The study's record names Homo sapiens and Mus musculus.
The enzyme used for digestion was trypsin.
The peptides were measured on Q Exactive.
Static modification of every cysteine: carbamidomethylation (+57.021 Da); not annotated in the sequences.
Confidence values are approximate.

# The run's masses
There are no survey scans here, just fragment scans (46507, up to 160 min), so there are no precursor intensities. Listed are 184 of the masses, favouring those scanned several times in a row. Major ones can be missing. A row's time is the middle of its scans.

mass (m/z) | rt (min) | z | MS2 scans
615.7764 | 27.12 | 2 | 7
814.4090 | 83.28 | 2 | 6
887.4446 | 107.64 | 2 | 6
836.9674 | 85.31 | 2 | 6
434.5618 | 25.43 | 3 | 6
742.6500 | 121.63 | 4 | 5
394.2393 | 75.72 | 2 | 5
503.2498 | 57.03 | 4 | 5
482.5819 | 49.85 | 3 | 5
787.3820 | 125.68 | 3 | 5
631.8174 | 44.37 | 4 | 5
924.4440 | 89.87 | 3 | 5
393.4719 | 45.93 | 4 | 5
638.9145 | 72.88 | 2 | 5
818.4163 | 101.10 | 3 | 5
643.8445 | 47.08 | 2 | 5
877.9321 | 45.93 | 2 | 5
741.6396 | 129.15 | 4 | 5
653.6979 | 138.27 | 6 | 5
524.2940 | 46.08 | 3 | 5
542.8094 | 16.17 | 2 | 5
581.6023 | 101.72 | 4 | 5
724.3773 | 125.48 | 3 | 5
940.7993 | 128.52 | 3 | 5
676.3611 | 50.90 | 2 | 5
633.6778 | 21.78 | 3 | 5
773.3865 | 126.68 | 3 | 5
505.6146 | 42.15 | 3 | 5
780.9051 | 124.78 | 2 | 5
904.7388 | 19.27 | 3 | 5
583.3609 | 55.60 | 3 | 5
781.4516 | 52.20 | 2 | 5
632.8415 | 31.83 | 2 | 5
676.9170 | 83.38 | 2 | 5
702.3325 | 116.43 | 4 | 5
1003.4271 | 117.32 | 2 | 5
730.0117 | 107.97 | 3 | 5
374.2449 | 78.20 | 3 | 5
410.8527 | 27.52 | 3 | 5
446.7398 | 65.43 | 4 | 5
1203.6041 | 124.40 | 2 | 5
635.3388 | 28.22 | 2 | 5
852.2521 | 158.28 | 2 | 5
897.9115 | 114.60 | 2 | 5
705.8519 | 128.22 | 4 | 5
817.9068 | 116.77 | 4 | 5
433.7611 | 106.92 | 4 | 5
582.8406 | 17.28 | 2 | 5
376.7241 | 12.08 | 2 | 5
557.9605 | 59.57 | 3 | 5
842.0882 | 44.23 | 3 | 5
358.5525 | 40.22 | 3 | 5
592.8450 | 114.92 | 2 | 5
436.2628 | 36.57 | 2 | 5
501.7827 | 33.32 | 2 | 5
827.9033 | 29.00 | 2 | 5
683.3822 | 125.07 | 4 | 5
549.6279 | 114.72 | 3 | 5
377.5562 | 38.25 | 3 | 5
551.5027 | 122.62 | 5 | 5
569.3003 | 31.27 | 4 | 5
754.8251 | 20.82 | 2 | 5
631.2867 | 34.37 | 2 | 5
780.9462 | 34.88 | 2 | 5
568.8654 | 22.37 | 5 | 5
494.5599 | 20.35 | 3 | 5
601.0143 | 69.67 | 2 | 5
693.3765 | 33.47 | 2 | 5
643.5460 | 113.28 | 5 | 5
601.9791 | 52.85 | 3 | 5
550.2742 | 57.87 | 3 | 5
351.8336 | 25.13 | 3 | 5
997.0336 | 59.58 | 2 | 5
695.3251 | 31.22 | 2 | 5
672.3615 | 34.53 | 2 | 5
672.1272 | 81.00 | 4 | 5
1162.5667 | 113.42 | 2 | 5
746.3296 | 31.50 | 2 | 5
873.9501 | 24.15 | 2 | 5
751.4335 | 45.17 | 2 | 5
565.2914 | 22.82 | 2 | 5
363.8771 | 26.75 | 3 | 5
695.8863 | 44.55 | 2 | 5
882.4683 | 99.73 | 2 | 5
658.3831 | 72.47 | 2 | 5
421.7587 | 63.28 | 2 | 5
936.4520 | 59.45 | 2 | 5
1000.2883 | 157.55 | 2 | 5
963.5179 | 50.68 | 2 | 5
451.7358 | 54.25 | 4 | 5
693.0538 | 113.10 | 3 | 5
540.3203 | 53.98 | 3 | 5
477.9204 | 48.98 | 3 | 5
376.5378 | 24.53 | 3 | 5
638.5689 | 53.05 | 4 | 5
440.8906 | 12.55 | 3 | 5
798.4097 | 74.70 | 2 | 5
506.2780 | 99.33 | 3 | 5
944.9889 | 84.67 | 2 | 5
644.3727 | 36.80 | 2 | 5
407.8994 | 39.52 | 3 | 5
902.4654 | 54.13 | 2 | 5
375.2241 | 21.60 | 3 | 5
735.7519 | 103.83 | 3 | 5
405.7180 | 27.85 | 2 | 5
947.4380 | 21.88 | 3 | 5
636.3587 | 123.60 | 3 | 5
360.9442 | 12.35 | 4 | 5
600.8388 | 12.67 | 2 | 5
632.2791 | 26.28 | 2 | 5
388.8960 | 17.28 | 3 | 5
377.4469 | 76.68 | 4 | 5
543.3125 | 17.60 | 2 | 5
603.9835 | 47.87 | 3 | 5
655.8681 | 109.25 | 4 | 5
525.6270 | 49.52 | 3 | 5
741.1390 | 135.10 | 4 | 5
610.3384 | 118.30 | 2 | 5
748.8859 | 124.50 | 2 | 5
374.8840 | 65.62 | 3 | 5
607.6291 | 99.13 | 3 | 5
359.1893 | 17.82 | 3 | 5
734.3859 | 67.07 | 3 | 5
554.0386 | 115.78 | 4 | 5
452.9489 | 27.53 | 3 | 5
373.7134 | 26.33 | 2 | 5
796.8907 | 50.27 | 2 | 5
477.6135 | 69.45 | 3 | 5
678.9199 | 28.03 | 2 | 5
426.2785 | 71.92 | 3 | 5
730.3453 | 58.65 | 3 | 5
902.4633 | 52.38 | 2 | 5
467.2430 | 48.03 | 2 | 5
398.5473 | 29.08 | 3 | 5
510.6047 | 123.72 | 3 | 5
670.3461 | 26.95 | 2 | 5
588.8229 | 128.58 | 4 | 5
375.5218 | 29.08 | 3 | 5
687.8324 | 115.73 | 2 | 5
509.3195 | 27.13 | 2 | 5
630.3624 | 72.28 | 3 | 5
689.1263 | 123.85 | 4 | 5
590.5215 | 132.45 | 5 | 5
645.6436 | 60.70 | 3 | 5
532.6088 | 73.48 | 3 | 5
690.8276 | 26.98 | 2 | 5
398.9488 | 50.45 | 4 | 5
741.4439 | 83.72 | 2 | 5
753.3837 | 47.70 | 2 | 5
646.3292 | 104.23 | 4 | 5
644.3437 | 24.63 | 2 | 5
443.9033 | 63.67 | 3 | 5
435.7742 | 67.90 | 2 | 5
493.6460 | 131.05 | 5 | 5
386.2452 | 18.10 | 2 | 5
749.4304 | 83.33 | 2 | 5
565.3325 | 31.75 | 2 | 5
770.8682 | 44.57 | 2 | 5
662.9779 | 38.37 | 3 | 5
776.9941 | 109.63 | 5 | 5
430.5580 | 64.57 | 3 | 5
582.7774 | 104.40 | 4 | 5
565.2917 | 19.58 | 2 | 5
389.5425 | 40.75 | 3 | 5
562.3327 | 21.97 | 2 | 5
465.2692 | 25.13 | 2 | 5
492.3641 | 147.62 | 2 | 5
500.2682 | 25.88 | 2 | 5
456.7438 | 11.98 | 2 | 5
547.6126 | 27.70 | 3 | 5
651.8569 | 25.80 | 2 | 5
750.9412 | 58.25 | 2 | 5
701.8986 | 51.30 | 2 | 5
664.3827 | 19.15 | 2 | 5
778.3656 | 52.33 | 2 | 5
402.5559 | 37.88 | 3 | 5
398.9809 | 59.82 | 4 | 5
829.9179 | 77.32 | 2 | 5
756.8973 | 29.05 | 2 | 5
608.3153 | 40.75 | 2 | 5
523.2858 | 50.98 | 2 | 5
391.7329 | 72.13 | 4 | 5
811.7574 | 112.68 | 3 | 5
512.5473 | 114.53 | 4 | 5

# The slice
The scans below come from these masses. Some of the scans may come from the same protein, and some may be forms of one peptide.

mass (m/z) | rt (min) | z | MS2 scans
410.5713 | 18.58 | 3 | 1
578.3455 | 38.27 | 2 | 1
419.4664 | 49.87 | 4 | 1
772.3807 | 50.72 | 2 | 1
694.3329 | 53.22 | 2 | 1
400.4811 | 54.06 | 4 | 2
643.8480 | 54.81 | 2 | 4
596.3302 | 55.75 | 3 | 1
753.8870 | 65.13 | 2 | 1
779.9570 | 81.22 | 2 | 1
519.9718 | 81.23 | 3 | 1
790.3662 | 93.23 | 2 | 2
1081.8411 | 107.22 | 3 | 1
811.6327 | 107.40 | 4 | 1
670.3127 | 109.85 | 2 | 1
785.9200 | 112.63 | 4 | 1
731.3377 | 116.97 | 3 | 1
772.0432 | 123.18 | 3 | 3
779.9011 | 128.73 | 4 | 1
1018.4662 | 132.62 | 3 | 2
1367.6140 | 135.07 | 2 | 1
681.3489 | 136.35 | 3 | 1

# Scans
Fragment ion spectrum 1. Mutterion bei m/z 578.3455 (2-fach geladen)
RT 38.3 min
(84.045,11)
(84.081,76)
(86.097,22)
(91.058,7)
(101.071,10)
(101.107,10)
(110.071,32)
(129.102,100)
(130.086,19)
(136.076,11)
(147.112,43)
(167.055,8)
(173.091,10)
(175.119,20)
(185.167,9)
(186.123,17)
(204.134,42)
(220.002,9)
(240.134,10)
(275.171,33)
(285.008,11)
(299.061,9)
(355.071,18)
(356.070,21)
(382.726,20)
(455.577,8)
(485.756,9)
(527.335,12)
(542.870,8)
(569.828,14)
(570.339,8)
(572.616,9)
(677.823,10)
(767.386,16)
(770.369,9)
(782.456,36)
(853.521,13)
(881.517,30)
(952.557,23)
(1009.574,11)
Peak labels: 147.112 -> y1 +K, 204.134 -> y2 +G, 275.171 -> y3 +A, 527.335 -> b5, 782.456 -> b8 +PSA, 881.517 -> b9 +V, 952.557 -> b10 +A, 1009.574 -> b11 +G, 129.102 -> y1-18, 130.086 -> y1-17, 186.123 -> y2-18, 382.726 -> b8-18^2, 853.521 -> a9, 569.828 -> parent-17^2, 84.081 -> Imm-K-17, 101.107 -> Imm-K
Suggested sequence: RTVVAPSAVAGK (prob. 0.90)

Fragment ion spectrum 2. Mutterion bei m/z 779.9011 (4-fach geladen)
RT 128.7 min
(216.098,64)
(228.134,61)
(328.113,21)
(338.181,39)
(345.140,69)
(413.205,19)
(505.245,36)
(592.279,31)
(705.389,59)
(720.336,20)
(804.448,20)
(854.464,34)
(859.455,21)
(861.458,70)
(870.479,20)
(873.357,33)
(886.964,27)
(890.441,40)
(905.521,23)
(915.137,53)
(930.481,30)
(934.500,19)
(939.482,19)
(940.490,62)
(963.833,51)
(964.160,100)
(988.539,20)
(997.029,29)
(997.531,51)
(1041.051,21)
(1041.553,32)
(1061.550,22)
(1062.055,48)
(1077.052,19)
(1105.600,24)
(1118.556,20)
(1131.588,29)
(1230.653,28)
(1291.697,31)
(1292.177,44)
Peak labels: 705.389 -> y6, 804.448 -> y7 +V, 905.521 -> y8 +T, 934.500 -> y16^2, 1041.051 -> y18^2 +NV, 1291.697 -> y22^2, 861.458 -> y22^3, 963.833 -> y24^3 +FC, 228.134 -> b2 +VQ, 964.160 -> y24^3 13C, 1041.553 -> y18^2 13C
Suggested sequence: VQFCPFEKNVESTRTFLQTVSSEKVR (prob. 0.90)

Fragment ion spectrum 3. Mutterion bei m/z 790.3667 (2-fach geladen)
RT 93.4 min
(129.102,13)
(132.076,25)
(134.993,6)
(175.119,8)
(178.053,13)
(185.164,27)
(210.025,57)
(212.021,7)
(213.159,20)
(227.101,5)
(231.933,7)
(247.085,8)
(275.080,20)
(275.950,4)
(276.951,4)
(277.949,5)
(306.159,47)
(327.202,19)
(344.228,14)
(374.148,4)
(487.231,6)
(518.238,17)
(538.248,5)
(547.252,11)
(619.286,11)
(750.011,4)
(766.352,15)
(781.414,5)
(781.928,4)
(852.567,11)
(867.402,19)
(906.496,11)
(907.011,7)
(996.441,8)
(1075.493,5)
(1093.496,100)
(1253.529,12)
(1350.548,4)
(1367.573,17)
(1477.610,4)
Peak labels: 175.119 -> y1 +R, 306.159 -> y2 +M, 518.238 -> y4 +PD, 619.286 -> y5 +T, 766.352 -> y6 +F, 867.402 -> y7 +T, 996.441 -> y8 +E, 1093.496 -> y9 +P, 547.252 -> y9^2, 1253.529 -> y10 +C, 1367.573 -> y11 +N, 213.159 -> b2 +LV, 327.202 -> b3 +N, 487.231 -> b4 +C, 1075.493 -> y9-18, 538.248 -> y9-18^2, 1350.548 -> y11-17, 185.164 -> a2, 227.101 -> internal PE, 247.085 -> internal NC-28, 275.080 -> internal NC, 374.148 -> internal VNC
Suggested sequence: LVNCPETFTPDMR (prob. 0.99)

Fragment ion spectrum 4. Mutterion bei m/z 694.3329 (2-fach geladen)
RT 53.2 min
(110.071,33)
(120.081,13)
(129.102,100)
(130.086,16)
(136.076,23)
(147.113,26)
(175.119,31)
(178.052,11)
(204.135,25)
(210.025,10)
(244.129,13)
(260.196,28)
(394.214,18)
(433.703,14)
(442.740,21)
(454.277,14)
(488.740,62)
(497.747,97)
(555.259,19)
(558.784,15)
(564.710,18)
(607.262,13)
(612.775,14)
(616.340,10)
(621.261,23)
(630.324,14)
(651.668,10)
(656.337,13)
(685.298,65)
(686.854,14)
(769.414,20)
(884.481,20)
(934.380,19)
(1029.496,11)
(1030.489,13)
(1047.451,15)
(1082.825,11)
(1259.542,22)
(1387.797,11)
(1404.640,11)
Peak labels: 147.113 -> y1 +K, 204.135 -> y2 +G, 454.277 -> y4 +LH, 656.337 -> y6 +SD, 769.414 -> y7 +L, 1029.496 -> y9 +ME, 1259.542 -> y11 +DD, 244.129 -> b2 +KD, 934.380 -> b8, 1047.451 -> b9 +L, 129.102 -> y1-18, 130.086 -> y1-17, 110.071 -> Imm-H
Suggested sequence: KDDMELSDLHGK (prob. 0.99)

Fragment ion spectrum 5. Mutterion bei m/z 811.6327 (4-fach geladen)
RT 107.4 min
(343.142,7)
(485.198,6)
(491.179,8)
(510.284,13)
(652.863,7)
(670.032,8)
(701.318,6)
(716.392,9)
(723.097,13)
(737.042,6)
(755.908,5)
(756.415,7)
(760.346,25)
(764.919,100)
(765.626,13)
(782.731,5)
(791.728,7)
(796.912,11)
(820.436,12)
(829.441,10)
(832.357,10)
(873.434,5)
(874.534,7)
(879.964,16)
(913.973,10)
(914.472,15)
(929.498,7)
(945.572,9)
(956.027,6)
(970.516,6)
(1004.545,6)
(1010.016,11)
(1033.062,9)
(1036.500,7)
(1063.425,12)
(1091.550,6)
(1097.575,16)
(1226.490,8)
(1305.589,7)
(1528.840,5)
Peak labels: 874.534 -> y8, 945.572 -> y9 +A, 716.392 -> y15^2, 1528.840 -> y16 +P, 764.919 -> y16^2, 510.284 -> y16^3, 829.441 -> y17^2 +E, 879.964 -> y18^2 +T, 929.498 -> y19^2 +V, 491.179 -> b4, 701.318 -> b6 +PL, 832.357 -> b7 +M, 1063.425 -> b9 +CA, 1226.490 -> b10 +Y, 755.908 -> y16-18^2, 820.436 -> y17-18^2, 485.198 -> internal PGAGSD, 756.415 -> y16-18^2 13C
Suggested sequence: MTEEPLMCAYCVTEPGAGSDVAGIKTKAEK (prob. 0.90)
Likely co-fragmented peptide: ADFREPNAEVPRPIPHIGPDYIPTEEER (4+, m/z 811.91): 760.346 -> y6, 873.434 -> y7, 1036.500 -> y8, 1305.589 -> y11

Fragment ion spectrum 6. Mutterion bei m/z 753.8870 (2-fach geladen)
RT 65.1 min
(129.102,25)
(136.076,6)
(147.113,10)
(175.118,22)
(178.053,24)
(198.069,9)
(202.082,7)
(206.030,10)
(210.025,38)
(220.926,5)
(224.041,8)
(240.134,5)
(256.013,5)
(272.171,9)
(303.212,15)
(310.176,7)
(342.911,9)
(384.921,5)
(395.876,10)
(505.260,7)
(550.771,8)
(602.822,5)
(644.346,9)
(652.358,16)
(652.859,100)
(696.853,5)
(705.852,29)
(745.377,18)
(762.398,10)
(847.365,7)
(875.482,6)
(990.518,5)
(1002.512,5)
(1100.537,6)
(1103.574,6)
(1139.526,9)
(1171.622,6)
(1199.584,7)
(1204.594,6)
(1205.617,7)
Peak labels: 147.113 -> y1 +K, 505.260 -> y4 +TQE, 762.398 -> y6 +KE, 875.482 -> y7 +L, 602.822 -> y10^2 +TDI, 696.853 -> y12^2 +ST, 202.082 -> b2 +NS, 745.377 -> b7, 1002.512 -> b9 +KE, 1103.574 -> b10 +T, 129.102 -> y1-18, 644.346 -> y11-18^2
Suggested sequence: NSTTDILKETQEK (prob. 0.99)

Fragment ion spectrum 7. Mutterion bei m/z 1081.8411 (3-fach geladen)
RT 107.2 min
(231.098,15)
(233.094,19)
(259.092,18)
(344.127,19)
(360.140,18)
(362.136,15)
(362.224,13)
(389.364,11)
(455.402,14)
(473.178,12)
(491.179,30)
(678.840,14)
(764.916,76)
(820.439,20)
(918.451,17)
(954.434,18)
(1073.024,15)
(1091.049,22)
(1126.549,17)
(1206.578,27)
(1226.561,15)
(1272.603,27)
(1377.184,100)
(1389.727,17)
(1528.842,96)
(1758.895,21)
The same neutral mass as scan 5, at another charge and at about the same time. The peaks in common include that scan's b4, y16 and y16^2.
Peak labels: 1528.842 -> y16, 764.916 -> y16^2, 1758.895 -> y18 +TE, 1091.049 -> y21^2 +YCV, 1126.549 -> y22^2 +A, 1206.578 -> y23^2 +C, 1377.184 -> y26^2 +PLM, 233.094 -> b2 +MT, 362.136 -> b3 +E, 491.179 -> b4 +E, 820.439 -> y17-18^2, 344.127 -> b3-18, 473.178 -> b4-18, 231.098 -> internal TE, 259.092 -> internal EE, 360.140 -> internal TEE
Suggested sequence: MTEEPLMCAYCVTEPGAGSDVAGIKTKAEK (prob. 0.90)

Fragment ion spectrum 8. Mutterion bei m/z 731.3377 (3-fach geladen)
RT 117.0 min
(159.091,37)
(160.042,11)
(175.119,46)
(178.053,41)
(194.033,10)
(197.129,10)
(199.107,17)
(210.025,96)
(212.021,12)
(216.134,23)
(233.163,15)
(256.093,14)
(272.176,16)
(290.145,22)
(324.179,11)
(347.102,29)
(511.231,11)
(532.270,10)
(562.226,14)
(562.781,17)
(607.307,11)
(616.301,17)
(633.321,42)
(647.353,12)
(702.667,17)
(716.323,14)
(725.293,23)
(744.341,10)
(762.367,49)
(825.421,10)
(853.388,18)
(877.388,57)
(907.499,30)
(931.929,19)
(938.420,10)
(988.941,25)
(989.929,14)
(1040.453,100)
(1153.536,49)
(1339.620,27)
Peak labels: 175.119 -> y1 +R, 290.145 -> y2 +D, 532.270 -> y4 +LE, 633.321 -> y5 +T, 762.367 -> y6 +E, 877.388 -> y7 +D, 1040.453 -> y8 +Y, 1153.536 -> y9 +L, 1339.620 -> y10 +W, 988.941 -> y15^2, 216.134 -> b2 +SK, 562.226 -> b5 +DCA, 725.293 -> b6 +Y, 853.388 -> b7 +K, 199.107 -> b2-17, 511.231 -> b8-18^2, 347.102 -> internal DCA, 159.091 -> Imm-W
Suggested sequence: SKDCAYKWLYDETLEDR (prob. 0.99)

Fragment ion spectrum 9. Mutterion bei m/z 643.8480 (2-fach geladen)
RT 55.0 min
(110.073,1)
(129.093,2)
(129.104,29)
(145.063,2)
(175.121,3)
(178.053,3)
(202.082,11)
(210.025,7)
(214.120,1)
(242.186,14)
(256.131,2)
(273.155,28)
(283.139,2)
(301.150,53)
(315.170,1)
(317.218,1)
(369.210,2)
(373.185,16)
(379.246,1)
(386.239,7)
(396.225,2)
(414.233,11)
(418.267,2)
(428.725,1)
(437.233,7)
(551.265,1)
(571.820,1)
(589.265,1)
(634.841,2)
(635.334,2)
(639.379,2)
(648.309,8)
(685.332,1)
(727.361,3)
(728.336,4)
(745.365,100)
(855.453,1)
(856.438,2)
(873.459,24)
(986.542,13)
Peak labels: 175.121 -> y1 +R, 551.265 -> y5, 648.309 -> y6 +P, 745.365 -> y7 +P, 373.185 -> y7^2, 873.459 -> y8 +K, 437.233 -> y8^2, 986.542 -> y9 +I, 571.820 -> y11^2 +GV, 145.063 -> b2 +SG, 202.082 -> b3 +G, 301.150 -> b4 +V, 414.233 -> b5 +I, 639.379 -> b7 +KP, 728.336 -> y7-17, 855.453 -> y8-18, 856.438 -> y8-17, 283.139 -> b4-18, 396.225 -> b5-18, 273.155 -> a4, 386.239 -> a5, 634.841 -> parent-18^2, 635.334 -> parent-17^2, 214.120 -> internal GGV, 242.186 -> internal IK
Suggested sequence: SGGVIKPPAMSSR (prob. 0.99)

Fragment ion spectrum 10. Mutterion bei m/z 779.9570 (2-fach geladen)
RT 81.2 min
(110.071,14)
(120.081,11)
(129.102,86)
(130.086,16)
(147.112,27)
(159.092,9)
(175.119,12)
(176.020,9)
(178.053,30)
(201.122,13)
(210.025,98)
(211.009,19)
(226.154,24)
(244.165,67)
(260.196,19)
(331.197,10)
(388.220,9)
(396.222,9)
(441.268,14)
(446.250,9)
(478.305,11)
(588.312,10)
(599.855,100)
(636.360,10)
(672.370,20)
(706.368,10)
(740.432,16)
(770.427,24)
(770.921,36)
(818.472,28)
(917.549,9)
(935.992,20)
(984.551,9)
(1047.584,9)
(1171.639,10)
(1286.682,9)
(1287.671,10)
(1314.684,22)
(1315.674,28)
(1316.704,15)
Peak labels: 147.112 -> y1 +K, 260.196 -> y2 +I, 478.305 -> y4 +AF, 818.472 -> y7 +PKD, 917.549 -> y8 +V, 1316.704 -> y12, 740.432 -> b7, 129.102 -> y1-18, 130.086 -> y1-17, 396.222 -> b4-17, 120.081 -> Imm-F
Suggested sequence: KIGNVEVPKDAFIK at M+1 (prob. 0.90)

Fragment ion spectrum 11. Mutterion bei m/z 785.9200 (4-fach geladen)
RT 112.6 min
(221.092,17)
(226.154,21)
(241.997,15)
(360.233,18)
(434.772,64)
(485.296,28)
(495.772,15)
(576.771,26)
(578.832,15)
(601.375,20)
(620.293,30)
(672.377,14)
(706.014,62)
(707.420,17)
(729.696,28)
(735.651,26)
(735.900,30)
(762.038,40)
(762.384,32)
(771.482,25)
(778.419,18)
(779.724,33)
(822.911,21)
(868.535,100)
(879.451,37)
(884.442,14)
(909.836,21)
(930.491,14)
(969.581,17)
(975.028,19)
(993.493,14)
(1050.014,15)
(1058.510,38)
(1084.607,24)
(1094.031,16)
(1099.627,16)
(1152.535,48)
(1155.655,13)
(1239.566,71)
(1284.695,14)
Peak labels: 360.233 -> y3 +GRK, 601.375 -> y5 +QI, 771.482 -> y7 +GI, 868.535 -> y8 +P, 434.772 -> y8^2, 969.581 -> y9 +T, 485.296 -> y9^2, 1084.607 -> y10 +D, 1155.655 -> y11 +A, 1284.695 -> y12 +E, 975.028 -> y18^2, 778.419 -> y22^3, 822.911 -> b16^2, 879.451 -> b17^2 +I, 993.493 -> b19^2 +VE
Suggested sequence: SDPDPKAPANKAFTGFIVEADTPGIQIGRK (prob. 0.90)

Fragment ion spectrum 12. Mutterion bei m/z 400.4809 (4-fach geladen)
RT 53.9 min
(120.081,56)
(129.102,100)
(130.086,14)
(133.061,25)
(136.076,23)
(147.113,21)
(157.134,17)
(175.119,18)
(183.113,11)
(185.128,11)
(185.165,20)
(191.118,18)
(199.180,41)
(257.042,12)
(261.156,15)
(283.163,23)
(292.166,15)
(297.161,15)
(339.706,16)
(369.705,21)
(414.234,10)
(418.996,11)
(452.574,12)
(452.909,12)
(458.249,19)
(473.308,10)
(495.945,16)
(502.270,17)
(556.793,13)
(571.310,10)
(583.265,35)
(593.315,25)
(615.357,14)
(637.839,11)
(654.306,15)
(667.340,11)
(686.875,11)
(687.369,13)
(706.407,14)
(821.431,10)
Peak labels: 133.061 -> y1 +N, 261.156 -> y2 +K, 667.340 -> y5 +DKY, 686.875 -> y11^2, 458.249 -> y11^3, 495.945 -> y12^3 +I, 199.180 -> a2, 136.076 -> Imm-Y
Suggested sequence: LIVAREHIDKYKN (prob. 0.90)

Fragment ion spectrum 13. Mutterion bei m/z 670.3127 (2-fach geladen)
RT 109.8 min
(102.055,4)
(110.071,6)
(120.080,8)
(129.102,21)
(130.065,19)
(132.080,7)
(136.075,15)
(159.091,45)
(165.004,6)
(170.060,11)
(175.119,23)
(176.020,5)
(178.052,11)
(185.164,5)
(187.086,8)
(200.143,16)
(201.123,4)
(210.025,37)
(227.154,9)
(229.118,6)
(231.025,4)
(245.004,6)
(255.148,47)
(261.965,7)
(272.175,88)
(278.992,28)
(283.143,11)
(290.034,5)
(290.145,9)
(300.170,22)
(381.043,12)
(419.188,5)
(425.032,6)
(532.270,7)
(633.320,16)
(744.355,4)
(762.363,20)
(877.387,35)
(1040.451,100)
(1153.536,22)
Relative to scan 8, the neutral mass is about 852.38 Da lighter. Shared peaks include that scan's y1, y2, y4, y5, y6, y7, y8 and y9.
Peak labels: 175.119 -> y1 +R, 290.145 -> y2 +D, 419.188 -> y3 +E, 532.270 -> y4 +L, 633.320 -> y5 +T, 762.363 -> y6 +E, 877.387 -> y7 +D, 1040.451 -> y8 +Y, 1153.536 -> y9 +L, 300.170 -> b2 +WL, 744.355 -> y6-18, 272.175 -> a2, 102.055 -> Imm-E, 136.075 -> Imm-Y, 159.091 -> Imm-W
Suggested sequence: WLYDETLEDR (prob. 0.99)

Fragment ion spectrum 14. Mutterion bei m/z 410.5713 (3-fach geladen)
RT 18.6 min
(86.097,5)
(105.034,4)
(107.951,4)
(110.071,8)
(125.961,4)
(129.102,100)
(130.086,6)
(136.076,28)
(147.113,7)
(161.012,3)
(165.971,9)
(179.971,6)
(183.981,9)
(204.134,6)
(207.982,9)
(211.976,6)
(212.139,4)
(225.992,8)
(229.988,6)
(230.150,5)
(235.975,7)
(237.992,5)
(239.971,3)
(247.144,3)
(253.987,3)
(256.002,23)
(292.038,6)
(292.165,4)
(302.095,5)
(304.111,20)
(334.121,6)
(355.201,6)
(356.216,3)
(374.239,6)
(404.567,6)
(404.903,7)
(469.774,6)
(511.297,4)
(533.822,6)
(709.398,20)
Peak labels: 147.113 -> y1 +K, 204.134 -> y2 +G, 374.239 -> y4 +GI, 511.297 -> y5 +H, 709.398 -> y7 +PT, 355.201 -> y7^2, 469.774 -> y9^2 +TK, 533.822 -> y10^2 +K, 356.216 -> y10^3, 292.165 -> b2 +YK, 129.102 -> y1-18, 130.086 -> y1-17, 404.567 -> parent-18^3, 86.097 -> Imm-L/I, 110.071 -> Imm-H, 136.076 -> Imm-Y, 404.903 -> parent-18^3 13C
Suggested sequence: YKTKPTHGIGK (prob. 0.99)

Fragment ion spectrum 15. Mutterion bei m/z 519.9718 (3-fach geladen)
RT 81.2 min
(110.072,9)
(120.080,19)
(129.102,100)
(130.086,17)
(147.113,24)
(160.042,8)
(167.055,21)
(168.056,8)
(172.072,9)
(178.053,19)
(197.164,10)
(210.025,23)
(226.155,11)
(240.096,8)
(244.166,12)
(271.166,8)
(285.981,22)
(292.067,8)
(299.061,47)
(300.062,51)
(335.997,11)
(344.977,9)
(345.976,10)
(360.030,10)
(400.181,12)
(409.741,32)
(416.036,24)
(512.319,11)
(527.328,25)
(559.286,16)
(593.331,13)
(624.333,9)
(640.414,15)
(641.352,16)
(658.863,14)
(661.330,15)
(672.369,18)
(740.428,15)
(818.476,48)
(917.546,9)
Peak labels: 147.113 -> y1 +K, 593.331 -> y5, 818.476 -> y7 +PK, 409.741 -> y7^2, 917.546 -> y8 +V, 658.863 -> y12^2, 512.319 -> b5, 740.428 -> b7 +EV, 129.102 -> y1-18, 130.086 -> y1-17, 624.333 -> b6-17, 400.181 -> internal GNVE, 559.286 -> internal PKDAF, 672.369 -> internal PKDAFI, 120.080 -> Imm-F
Suggested sequence: KIGNVEVPKDAFIK (prob. 0.90)

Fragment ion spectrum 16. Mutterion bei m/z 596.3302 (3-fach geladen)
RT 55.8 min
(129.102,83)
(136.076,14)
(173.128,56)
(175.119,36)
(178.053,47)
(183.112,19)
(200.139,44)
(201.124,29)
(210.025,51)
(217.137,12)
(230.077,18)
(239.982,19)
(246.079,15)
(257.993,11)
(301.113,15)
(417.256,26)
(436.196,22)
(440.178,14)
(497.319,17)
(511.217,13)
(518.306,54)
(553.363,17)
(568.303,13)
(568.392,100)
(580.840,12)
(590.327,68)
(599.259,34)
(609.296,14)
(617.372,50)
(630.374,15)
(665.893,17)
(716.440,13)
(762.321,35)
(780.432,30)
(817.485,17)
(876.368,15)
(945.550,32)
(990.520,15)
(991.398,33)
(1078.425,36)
Peak labels: 175.119 -> y1 +R, 417.256 -> y4 +GGK, 518.306 -> y5 +T, 617.372 -> y6 +V, 716.440 -> y7 +V, 817.485 -> y8 +T, 945.550 -> y10 +GA, 580.840 -> y12^2 +SK, 630.374 -> y13^2 +V, 665.893 -> y14^2 +A, 780.432 -> y16^2 +ND, 440.178 -> b4-17, 511.217 -> b5-17, 609.296 -> b6-18, 200.139 -> a2, 590.327 -> parent-18^3, 301.113 -> internal NDA
Suggested sequence: QVNDAVSKGATVVTGGKR (prob. 0.99)

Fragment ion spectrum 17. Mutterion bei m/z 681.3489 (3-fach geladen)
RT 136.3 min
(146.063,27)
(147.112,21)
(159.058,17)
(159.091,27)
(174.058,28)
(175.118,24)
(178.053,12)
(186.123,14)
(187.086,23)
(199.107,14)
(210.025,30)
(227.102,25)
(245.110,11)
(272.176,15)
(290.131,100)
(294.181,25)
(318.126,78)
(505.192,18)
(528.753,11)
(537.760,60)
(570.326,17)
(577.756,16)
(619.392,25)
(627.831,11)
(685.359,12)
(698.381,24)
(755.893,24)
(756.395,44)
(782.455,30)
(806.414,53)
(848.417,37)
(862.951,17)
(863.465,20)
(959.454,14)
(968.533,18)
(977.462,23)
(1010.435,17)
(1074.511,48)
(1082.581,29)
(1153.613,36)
Peak labels: 175.118 -> y1 +R, 619.392 -> y5, 782.455 -> y6 +Y, 968.533 -> y7 +W, 1082.581 -> y8 +N, 1153.613 -> y9 +A, 698.381 -> y12^2 +GGK, 755.893 -> y13^2 +N[Deamidated], 806.414 -> y14^2 +T, 862.951 -> y15^2 +I, 318.126 -> b2 +MW, 1074.511 -> b10, 537.760 -> b10^2, 528.753 -> b10-18^2, 290.131 -> a2, 186.123 -> internal GK, 159.091 -> Imm-W, 756.395 -> y13^2 13C
Suggested sequence: MWITN[Deamidated]GGKANWYFLLAR (prob. 0.99)

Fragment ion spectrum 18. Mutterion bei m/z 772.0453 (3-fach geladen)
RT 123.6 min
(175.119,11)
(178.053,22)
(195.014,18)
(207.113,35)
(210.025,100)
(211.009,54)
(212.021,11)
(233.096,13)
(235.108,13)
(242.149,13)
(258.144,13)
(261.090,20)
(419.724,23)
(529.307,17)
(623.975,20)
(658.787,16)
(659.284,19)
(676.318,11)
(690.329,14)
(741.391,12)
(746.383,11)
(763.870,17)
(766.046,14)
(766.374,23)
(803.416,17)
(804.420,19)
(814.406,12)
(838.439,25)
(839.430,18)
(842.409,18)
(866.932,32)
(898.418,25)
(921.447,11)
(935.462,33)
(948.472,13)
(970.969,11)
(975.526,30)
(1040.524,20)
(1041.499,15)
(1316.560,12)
Peak labels: 804.420 -> y7, 935.462 -> y8 +M, 866.932 -> y16^2, 970.969 -> y18^2 +AH, 261.090 -> b2 +EM, 690.329 -> b13^2, 898.418 -> b17^2, 258.144 -> y2-17, 233.096 -> a2, 766.046 -> parent-18^3, 766.374 -> parent-17^3
Suggested sequence: EMLAHGGGREPMLMVEGMLQK (prob. 0.90)

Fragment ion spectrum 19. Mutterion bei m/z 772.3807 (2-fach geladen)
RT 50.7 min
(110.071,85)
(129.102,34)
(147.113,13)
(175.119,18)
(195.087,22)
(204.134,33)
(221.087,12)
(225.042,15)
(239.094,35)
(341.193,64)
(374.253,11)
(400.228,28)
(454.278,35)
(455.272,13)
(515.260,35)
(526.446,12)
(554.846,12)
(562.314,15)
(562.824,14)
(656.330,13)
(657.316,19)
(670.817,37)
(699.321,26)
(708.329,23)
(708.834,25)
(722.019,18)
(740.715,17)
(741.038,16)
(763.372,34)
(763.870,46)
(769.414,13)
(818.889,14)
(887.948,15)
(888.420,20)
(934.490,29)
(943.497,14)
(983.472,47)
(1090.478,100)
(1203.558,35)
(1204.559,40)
Compared with scan 4, this peptide measures about 156.10 Da heavier. Recurring here: scan 4's y1, y2, y4, y6 and y7. Shifted by that mass: scan 4's b2 to 400.228 (b3 here), b8 to 1090.478 (b9 here), b9 to 1203.558 (b10 here).
Peak labels: 147.113 -> y1 +K, 204.134 -> y2 +G, 341.193 -> y3 +H, 454.278 -> y4 +L, 656.330 -> y6 +SD, 769.414 -> y7 +L, 400.228 -> b3 +RKD, 515.260 -> b4 +D, 888.420 -> b7 +MEL, 1090.478 -> b9 +SD, 1203.558 -> b10 +L, 670.817 -> b11^2 +H, 699.321 -> b12^2 +G, 129.102 -> y1-18, 763.372 -> parent-18^2, 763.870 -> parent-17^2, 195.087 -> internal HG, 110.071 -> Imm-H, 1204.559 -> b10 13C
Suggested sequence: RKDDMELSDLHGK (prob. 0.99)

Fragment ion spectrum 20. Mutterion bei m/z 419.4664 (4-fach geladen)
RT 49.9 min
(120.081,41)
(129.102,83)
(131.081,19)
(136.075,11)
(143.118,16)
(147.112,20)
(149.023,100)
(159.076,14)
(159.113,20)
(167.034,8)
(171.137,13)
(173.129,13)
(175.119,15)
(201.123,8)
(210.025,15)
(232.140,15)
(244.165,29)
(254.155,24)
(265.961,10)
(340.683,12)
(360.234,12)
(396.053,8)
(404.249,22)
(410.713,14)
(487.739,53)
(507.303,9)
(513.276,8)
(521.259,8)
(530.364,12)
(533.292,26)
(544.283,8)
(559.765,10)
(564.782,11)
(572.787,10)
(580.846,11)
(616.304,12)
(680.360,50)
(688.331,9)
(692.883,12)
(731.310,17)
Peak labels: 175.119 -> y1 +R, 232.140 -> y2 +G, 360.234 -> y3 +K, 507.303 -> y4 +F, 254.155 -> y4^2, 559.765 -> y9^2, 688.331 -> y11^2 +KE, 521.259 -> y13^3 +SV, 201.123 -> b2 +LS, 173.129 -> a2, 120.081 -> Imm-F
Suggested sequence: LSVKEHTEEDFKGR (prob. 0.99)

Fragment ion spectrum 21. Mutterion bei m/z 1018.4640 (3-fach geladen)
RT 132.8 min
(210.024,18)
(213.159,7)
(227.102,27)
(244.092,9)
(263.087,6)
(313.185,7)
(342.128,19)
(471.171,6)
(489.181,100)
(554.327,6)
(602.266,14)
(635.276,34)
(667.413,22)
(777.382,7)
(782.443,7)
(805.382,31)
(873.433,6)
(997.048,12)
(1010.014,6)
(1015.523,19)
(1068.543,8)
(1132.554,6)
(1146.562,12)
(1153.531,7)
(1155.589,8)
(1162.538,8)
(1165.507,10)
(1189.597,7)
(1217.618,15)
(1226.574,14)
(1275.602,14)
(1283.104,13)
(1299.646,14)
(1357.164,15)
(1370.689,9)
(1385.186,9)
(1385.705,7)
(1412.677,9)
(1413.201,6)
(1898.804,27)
Peak labels: 263.087 -> y2 +DE, 489.181 -> y4 +PE, 602.266 -> y5 +L, 1155.589 -> y10, 635.276 -> b5, 805.382 -> b7 +GL, 1015.523 -> b9 +PI, 1146.562 -> b10 +M, 1275.602 -> b11 +E, 1898.804 -> b16, 1162.538 -> b20^2, 1226.574 -> b21^2 +Q, 1283.104 -> b22^2 +L, 471.171 -> y4-18, 1153.531 -> b20-18^2, 227.102 -> internal PE, 244.092 -> internal AN[Deamidated]G, 313.185 -> internal PSK, 342.128 -> internal PED, 554.327 -> internal PSKIQ, 667.413 -> internal PSKIQL
Suggested sequence: YREAN[Deamidated]GLPIMESNCFDPSKIQLPEDE (prob. 0.85)

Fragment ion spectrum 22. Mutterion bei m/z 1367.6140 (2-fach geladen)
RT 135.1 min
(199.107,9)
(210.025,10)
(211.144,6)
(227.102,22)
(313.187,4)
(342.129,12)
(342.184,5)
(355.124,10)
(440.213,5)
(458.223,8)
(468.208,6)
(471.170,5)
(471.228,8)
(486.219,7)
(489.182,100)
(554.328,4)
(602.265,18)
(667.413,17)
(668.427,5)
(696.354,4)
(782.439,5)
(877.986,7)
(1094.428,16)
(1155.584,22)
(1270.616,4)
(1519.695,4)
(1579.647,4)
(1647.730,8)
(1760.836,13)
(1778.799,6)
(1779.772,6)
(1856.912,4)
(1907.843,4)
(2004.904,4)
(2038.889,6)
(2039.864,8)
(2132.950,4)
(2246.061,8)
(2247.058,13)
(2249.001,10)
Against scan 21, this peptide measures about 319.16 Da lighter. Recurring here: scan 21's y4, y5 and y10. Shifted by that mass: that scan's b7 to 486.219 (b5 here), b9 to 696.354 (b7 here), b16 to 1579.647 (b14 here).
Peak labels: 489.182 -> y4, 602.265 -> y5 +L, 1155.584 -> y10, 1270.616 -> y11 +D, 1778.799 -> y15, 1907.843 -> y16 +E, 2038.889 -> y17 +M, 2249.001 -> y19 +PI, 486.219 -> b5, 696.354 -> b7 +PI, 1579.647 -> b14, 2004.904 -> b18, 2132.950 -> b19 +Q, 2246.061 -> b20 +L, 471.170 -> y4-18, 355.124 -> b4-18, 468.208 -> b5-18, 458.223 -> a5, 199.107 -> internal PE-28, 211.144 -> internal LP, 227.102 -> internal PE, 313.187 -> internal PSK, 342.129 -> internal PED, 342.184 -> internal PIM, 471.228 -> internal PIME, 554.328 -> internal PSKIQ, 667.413 -> internal PSKIQL, 2247.058 -> b20 13C
Suggested sequence: EAN[Deamidated]GLPIMESNCFDPSKIQLPEDE (prob. 0.85)

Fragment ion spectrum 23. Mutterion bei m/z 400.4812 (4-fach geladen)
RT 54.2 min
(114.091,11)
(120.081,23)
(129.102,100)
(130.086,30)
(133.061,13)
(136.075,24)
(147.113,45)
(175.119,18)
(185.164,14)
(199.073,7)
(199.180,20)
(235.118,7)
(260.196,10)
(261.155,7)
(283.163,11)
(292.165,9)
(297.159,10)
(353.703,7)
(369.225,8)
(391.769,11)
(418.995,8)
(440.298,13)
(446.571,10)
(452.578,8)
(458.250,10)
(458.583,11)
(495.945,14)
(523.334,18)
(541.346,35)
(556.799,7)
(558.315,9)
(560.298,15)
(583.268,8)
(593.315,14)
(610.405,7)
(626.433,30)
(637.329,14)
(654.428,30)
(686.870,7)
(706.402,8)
Same precursor as scan 12 and at about the same time. The peaks in common include scan 12's y1, y2, y11^2, y11^3 and y12^3.
Peak labels: 133.061 -> y1 +N, 261.155 -> y2 +K, 686.870 -> y11^2, 458.250 -> y11^3, 495.945 -> y12^3 +I, 199.180 -> a2, 136.075 -> Imm-Y, 458.583 -> y11^3 13C
Suggested sequence: LIVAREHIDKYKN (prob. 0.90)

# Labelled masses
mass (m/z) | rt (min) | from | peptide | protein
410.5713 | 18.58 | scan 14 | YKTKPTHGIGK | MRPL48
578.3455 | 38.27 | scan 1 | RTVVAPSAVAGK | NDUFB11
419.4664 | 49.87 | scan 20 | LSVKEHTEEDFKGR | MRPL48
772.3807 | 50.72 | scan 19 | RKDDMELSDLHGK | PDPR
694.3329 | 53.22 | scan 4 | KDDMELSDLHGK | PDPR
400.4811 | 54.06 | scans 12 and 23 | LIVAREHIDKYKN | ACADM
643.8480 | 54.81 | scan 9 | SGGVIKPPAMSSR | TFB2M
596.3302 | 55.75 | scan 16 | QVNDAVSKGATVVTGGKR | ALDH5A1
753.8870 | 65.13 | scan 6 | NSTTDILKETQEK | MIPEP
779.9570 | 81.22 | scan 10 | KIGNVEVPKDAFIK at M+1 | GUF1
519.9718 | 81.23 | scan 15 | KIGNVEVPKDAFIK | GUF1
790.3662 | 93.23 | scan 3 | LVNCPETFTPDMR | PDPR
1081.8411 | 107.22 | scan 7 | MTEEPLMCAYCVTEPGAGSDVAGIKTKAEK | ACADM
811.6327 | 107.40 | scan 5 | MTEEPLMCAYCVTEPGAGSDVAGIKTKAEK | ACADM
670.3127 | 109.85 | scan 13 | WLYDETLEDR | TFB2M
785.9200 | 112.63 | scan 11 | SDPDPKAPANKAFTGFIVEADTPGIQIGRK | ACADM
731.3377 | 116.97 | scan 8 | SKDCAYKWLYDETLEDR | TFB2M
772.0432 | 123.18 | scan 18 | EMLAHGGGREPMLMVEGMLQK | MIPEP
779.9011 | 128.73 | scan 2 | VQFCPFEKNVESTRTFLQTVSSEKVR | MRPL53
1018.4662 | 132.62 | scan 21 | YREAN[Deamidated]GLPIMESNCFDPSKIQLPEDE | NDUFB11
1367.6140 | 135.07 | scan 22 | EAN[Deamidated]GLPIMESNCFDPSKIQLPEDE | NDUFB11
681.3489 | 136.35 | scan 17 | MWITN[Deamidated]GGKANWYFLLAR | ACADM

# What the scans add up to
- Scans 1, 21 and 22: 3 peptides of NADH dehydrogenase [ubiquinone] 1 beta subcomplex subunit 11, mitochondrial (NDUFB11, Q9NX14). These scans cover residues 35-46 and 128-153 of its 153 residues.
- Scans 3, 4 and 19: 3 peptides of Pyruvate dehydrogenase phosphatase regulatory subunit, mitochondrial (PDPR, Q8NCN5). These scans cover residues 354-366 and 867-879 of its 879 residues.
- Scans 5, 7, 11, 12, 17 and 23: 4 peptides of Medium-chain specific acyl-CoA dehydrogenase, mitochondrial (ACADM, P11310). These scans cover residues 149-178, 190-236 and 409-421 of its 421 residues.
- Scans 6 and 18: 2 peptides of Mitochondrial intermediate peptidase (MIPEP, Q99797). These scans cover residues 594-606 and 666-686 of its 713 residues.
- Scans 8, 9 and 13: 3 peptides of Dimethyladenosine transferase 2, mitochondrial (TFB2M, Q9H5Q4). These scans cover residues 158-170 and 380-396 of its 396 residues.
- Scans 14 and 20: 2 peptides of Large ribosomal subunit protein mL48 (MRPL48, Q96GC5). These scans cover residues 48-58 and 184-197 of its 212 residues.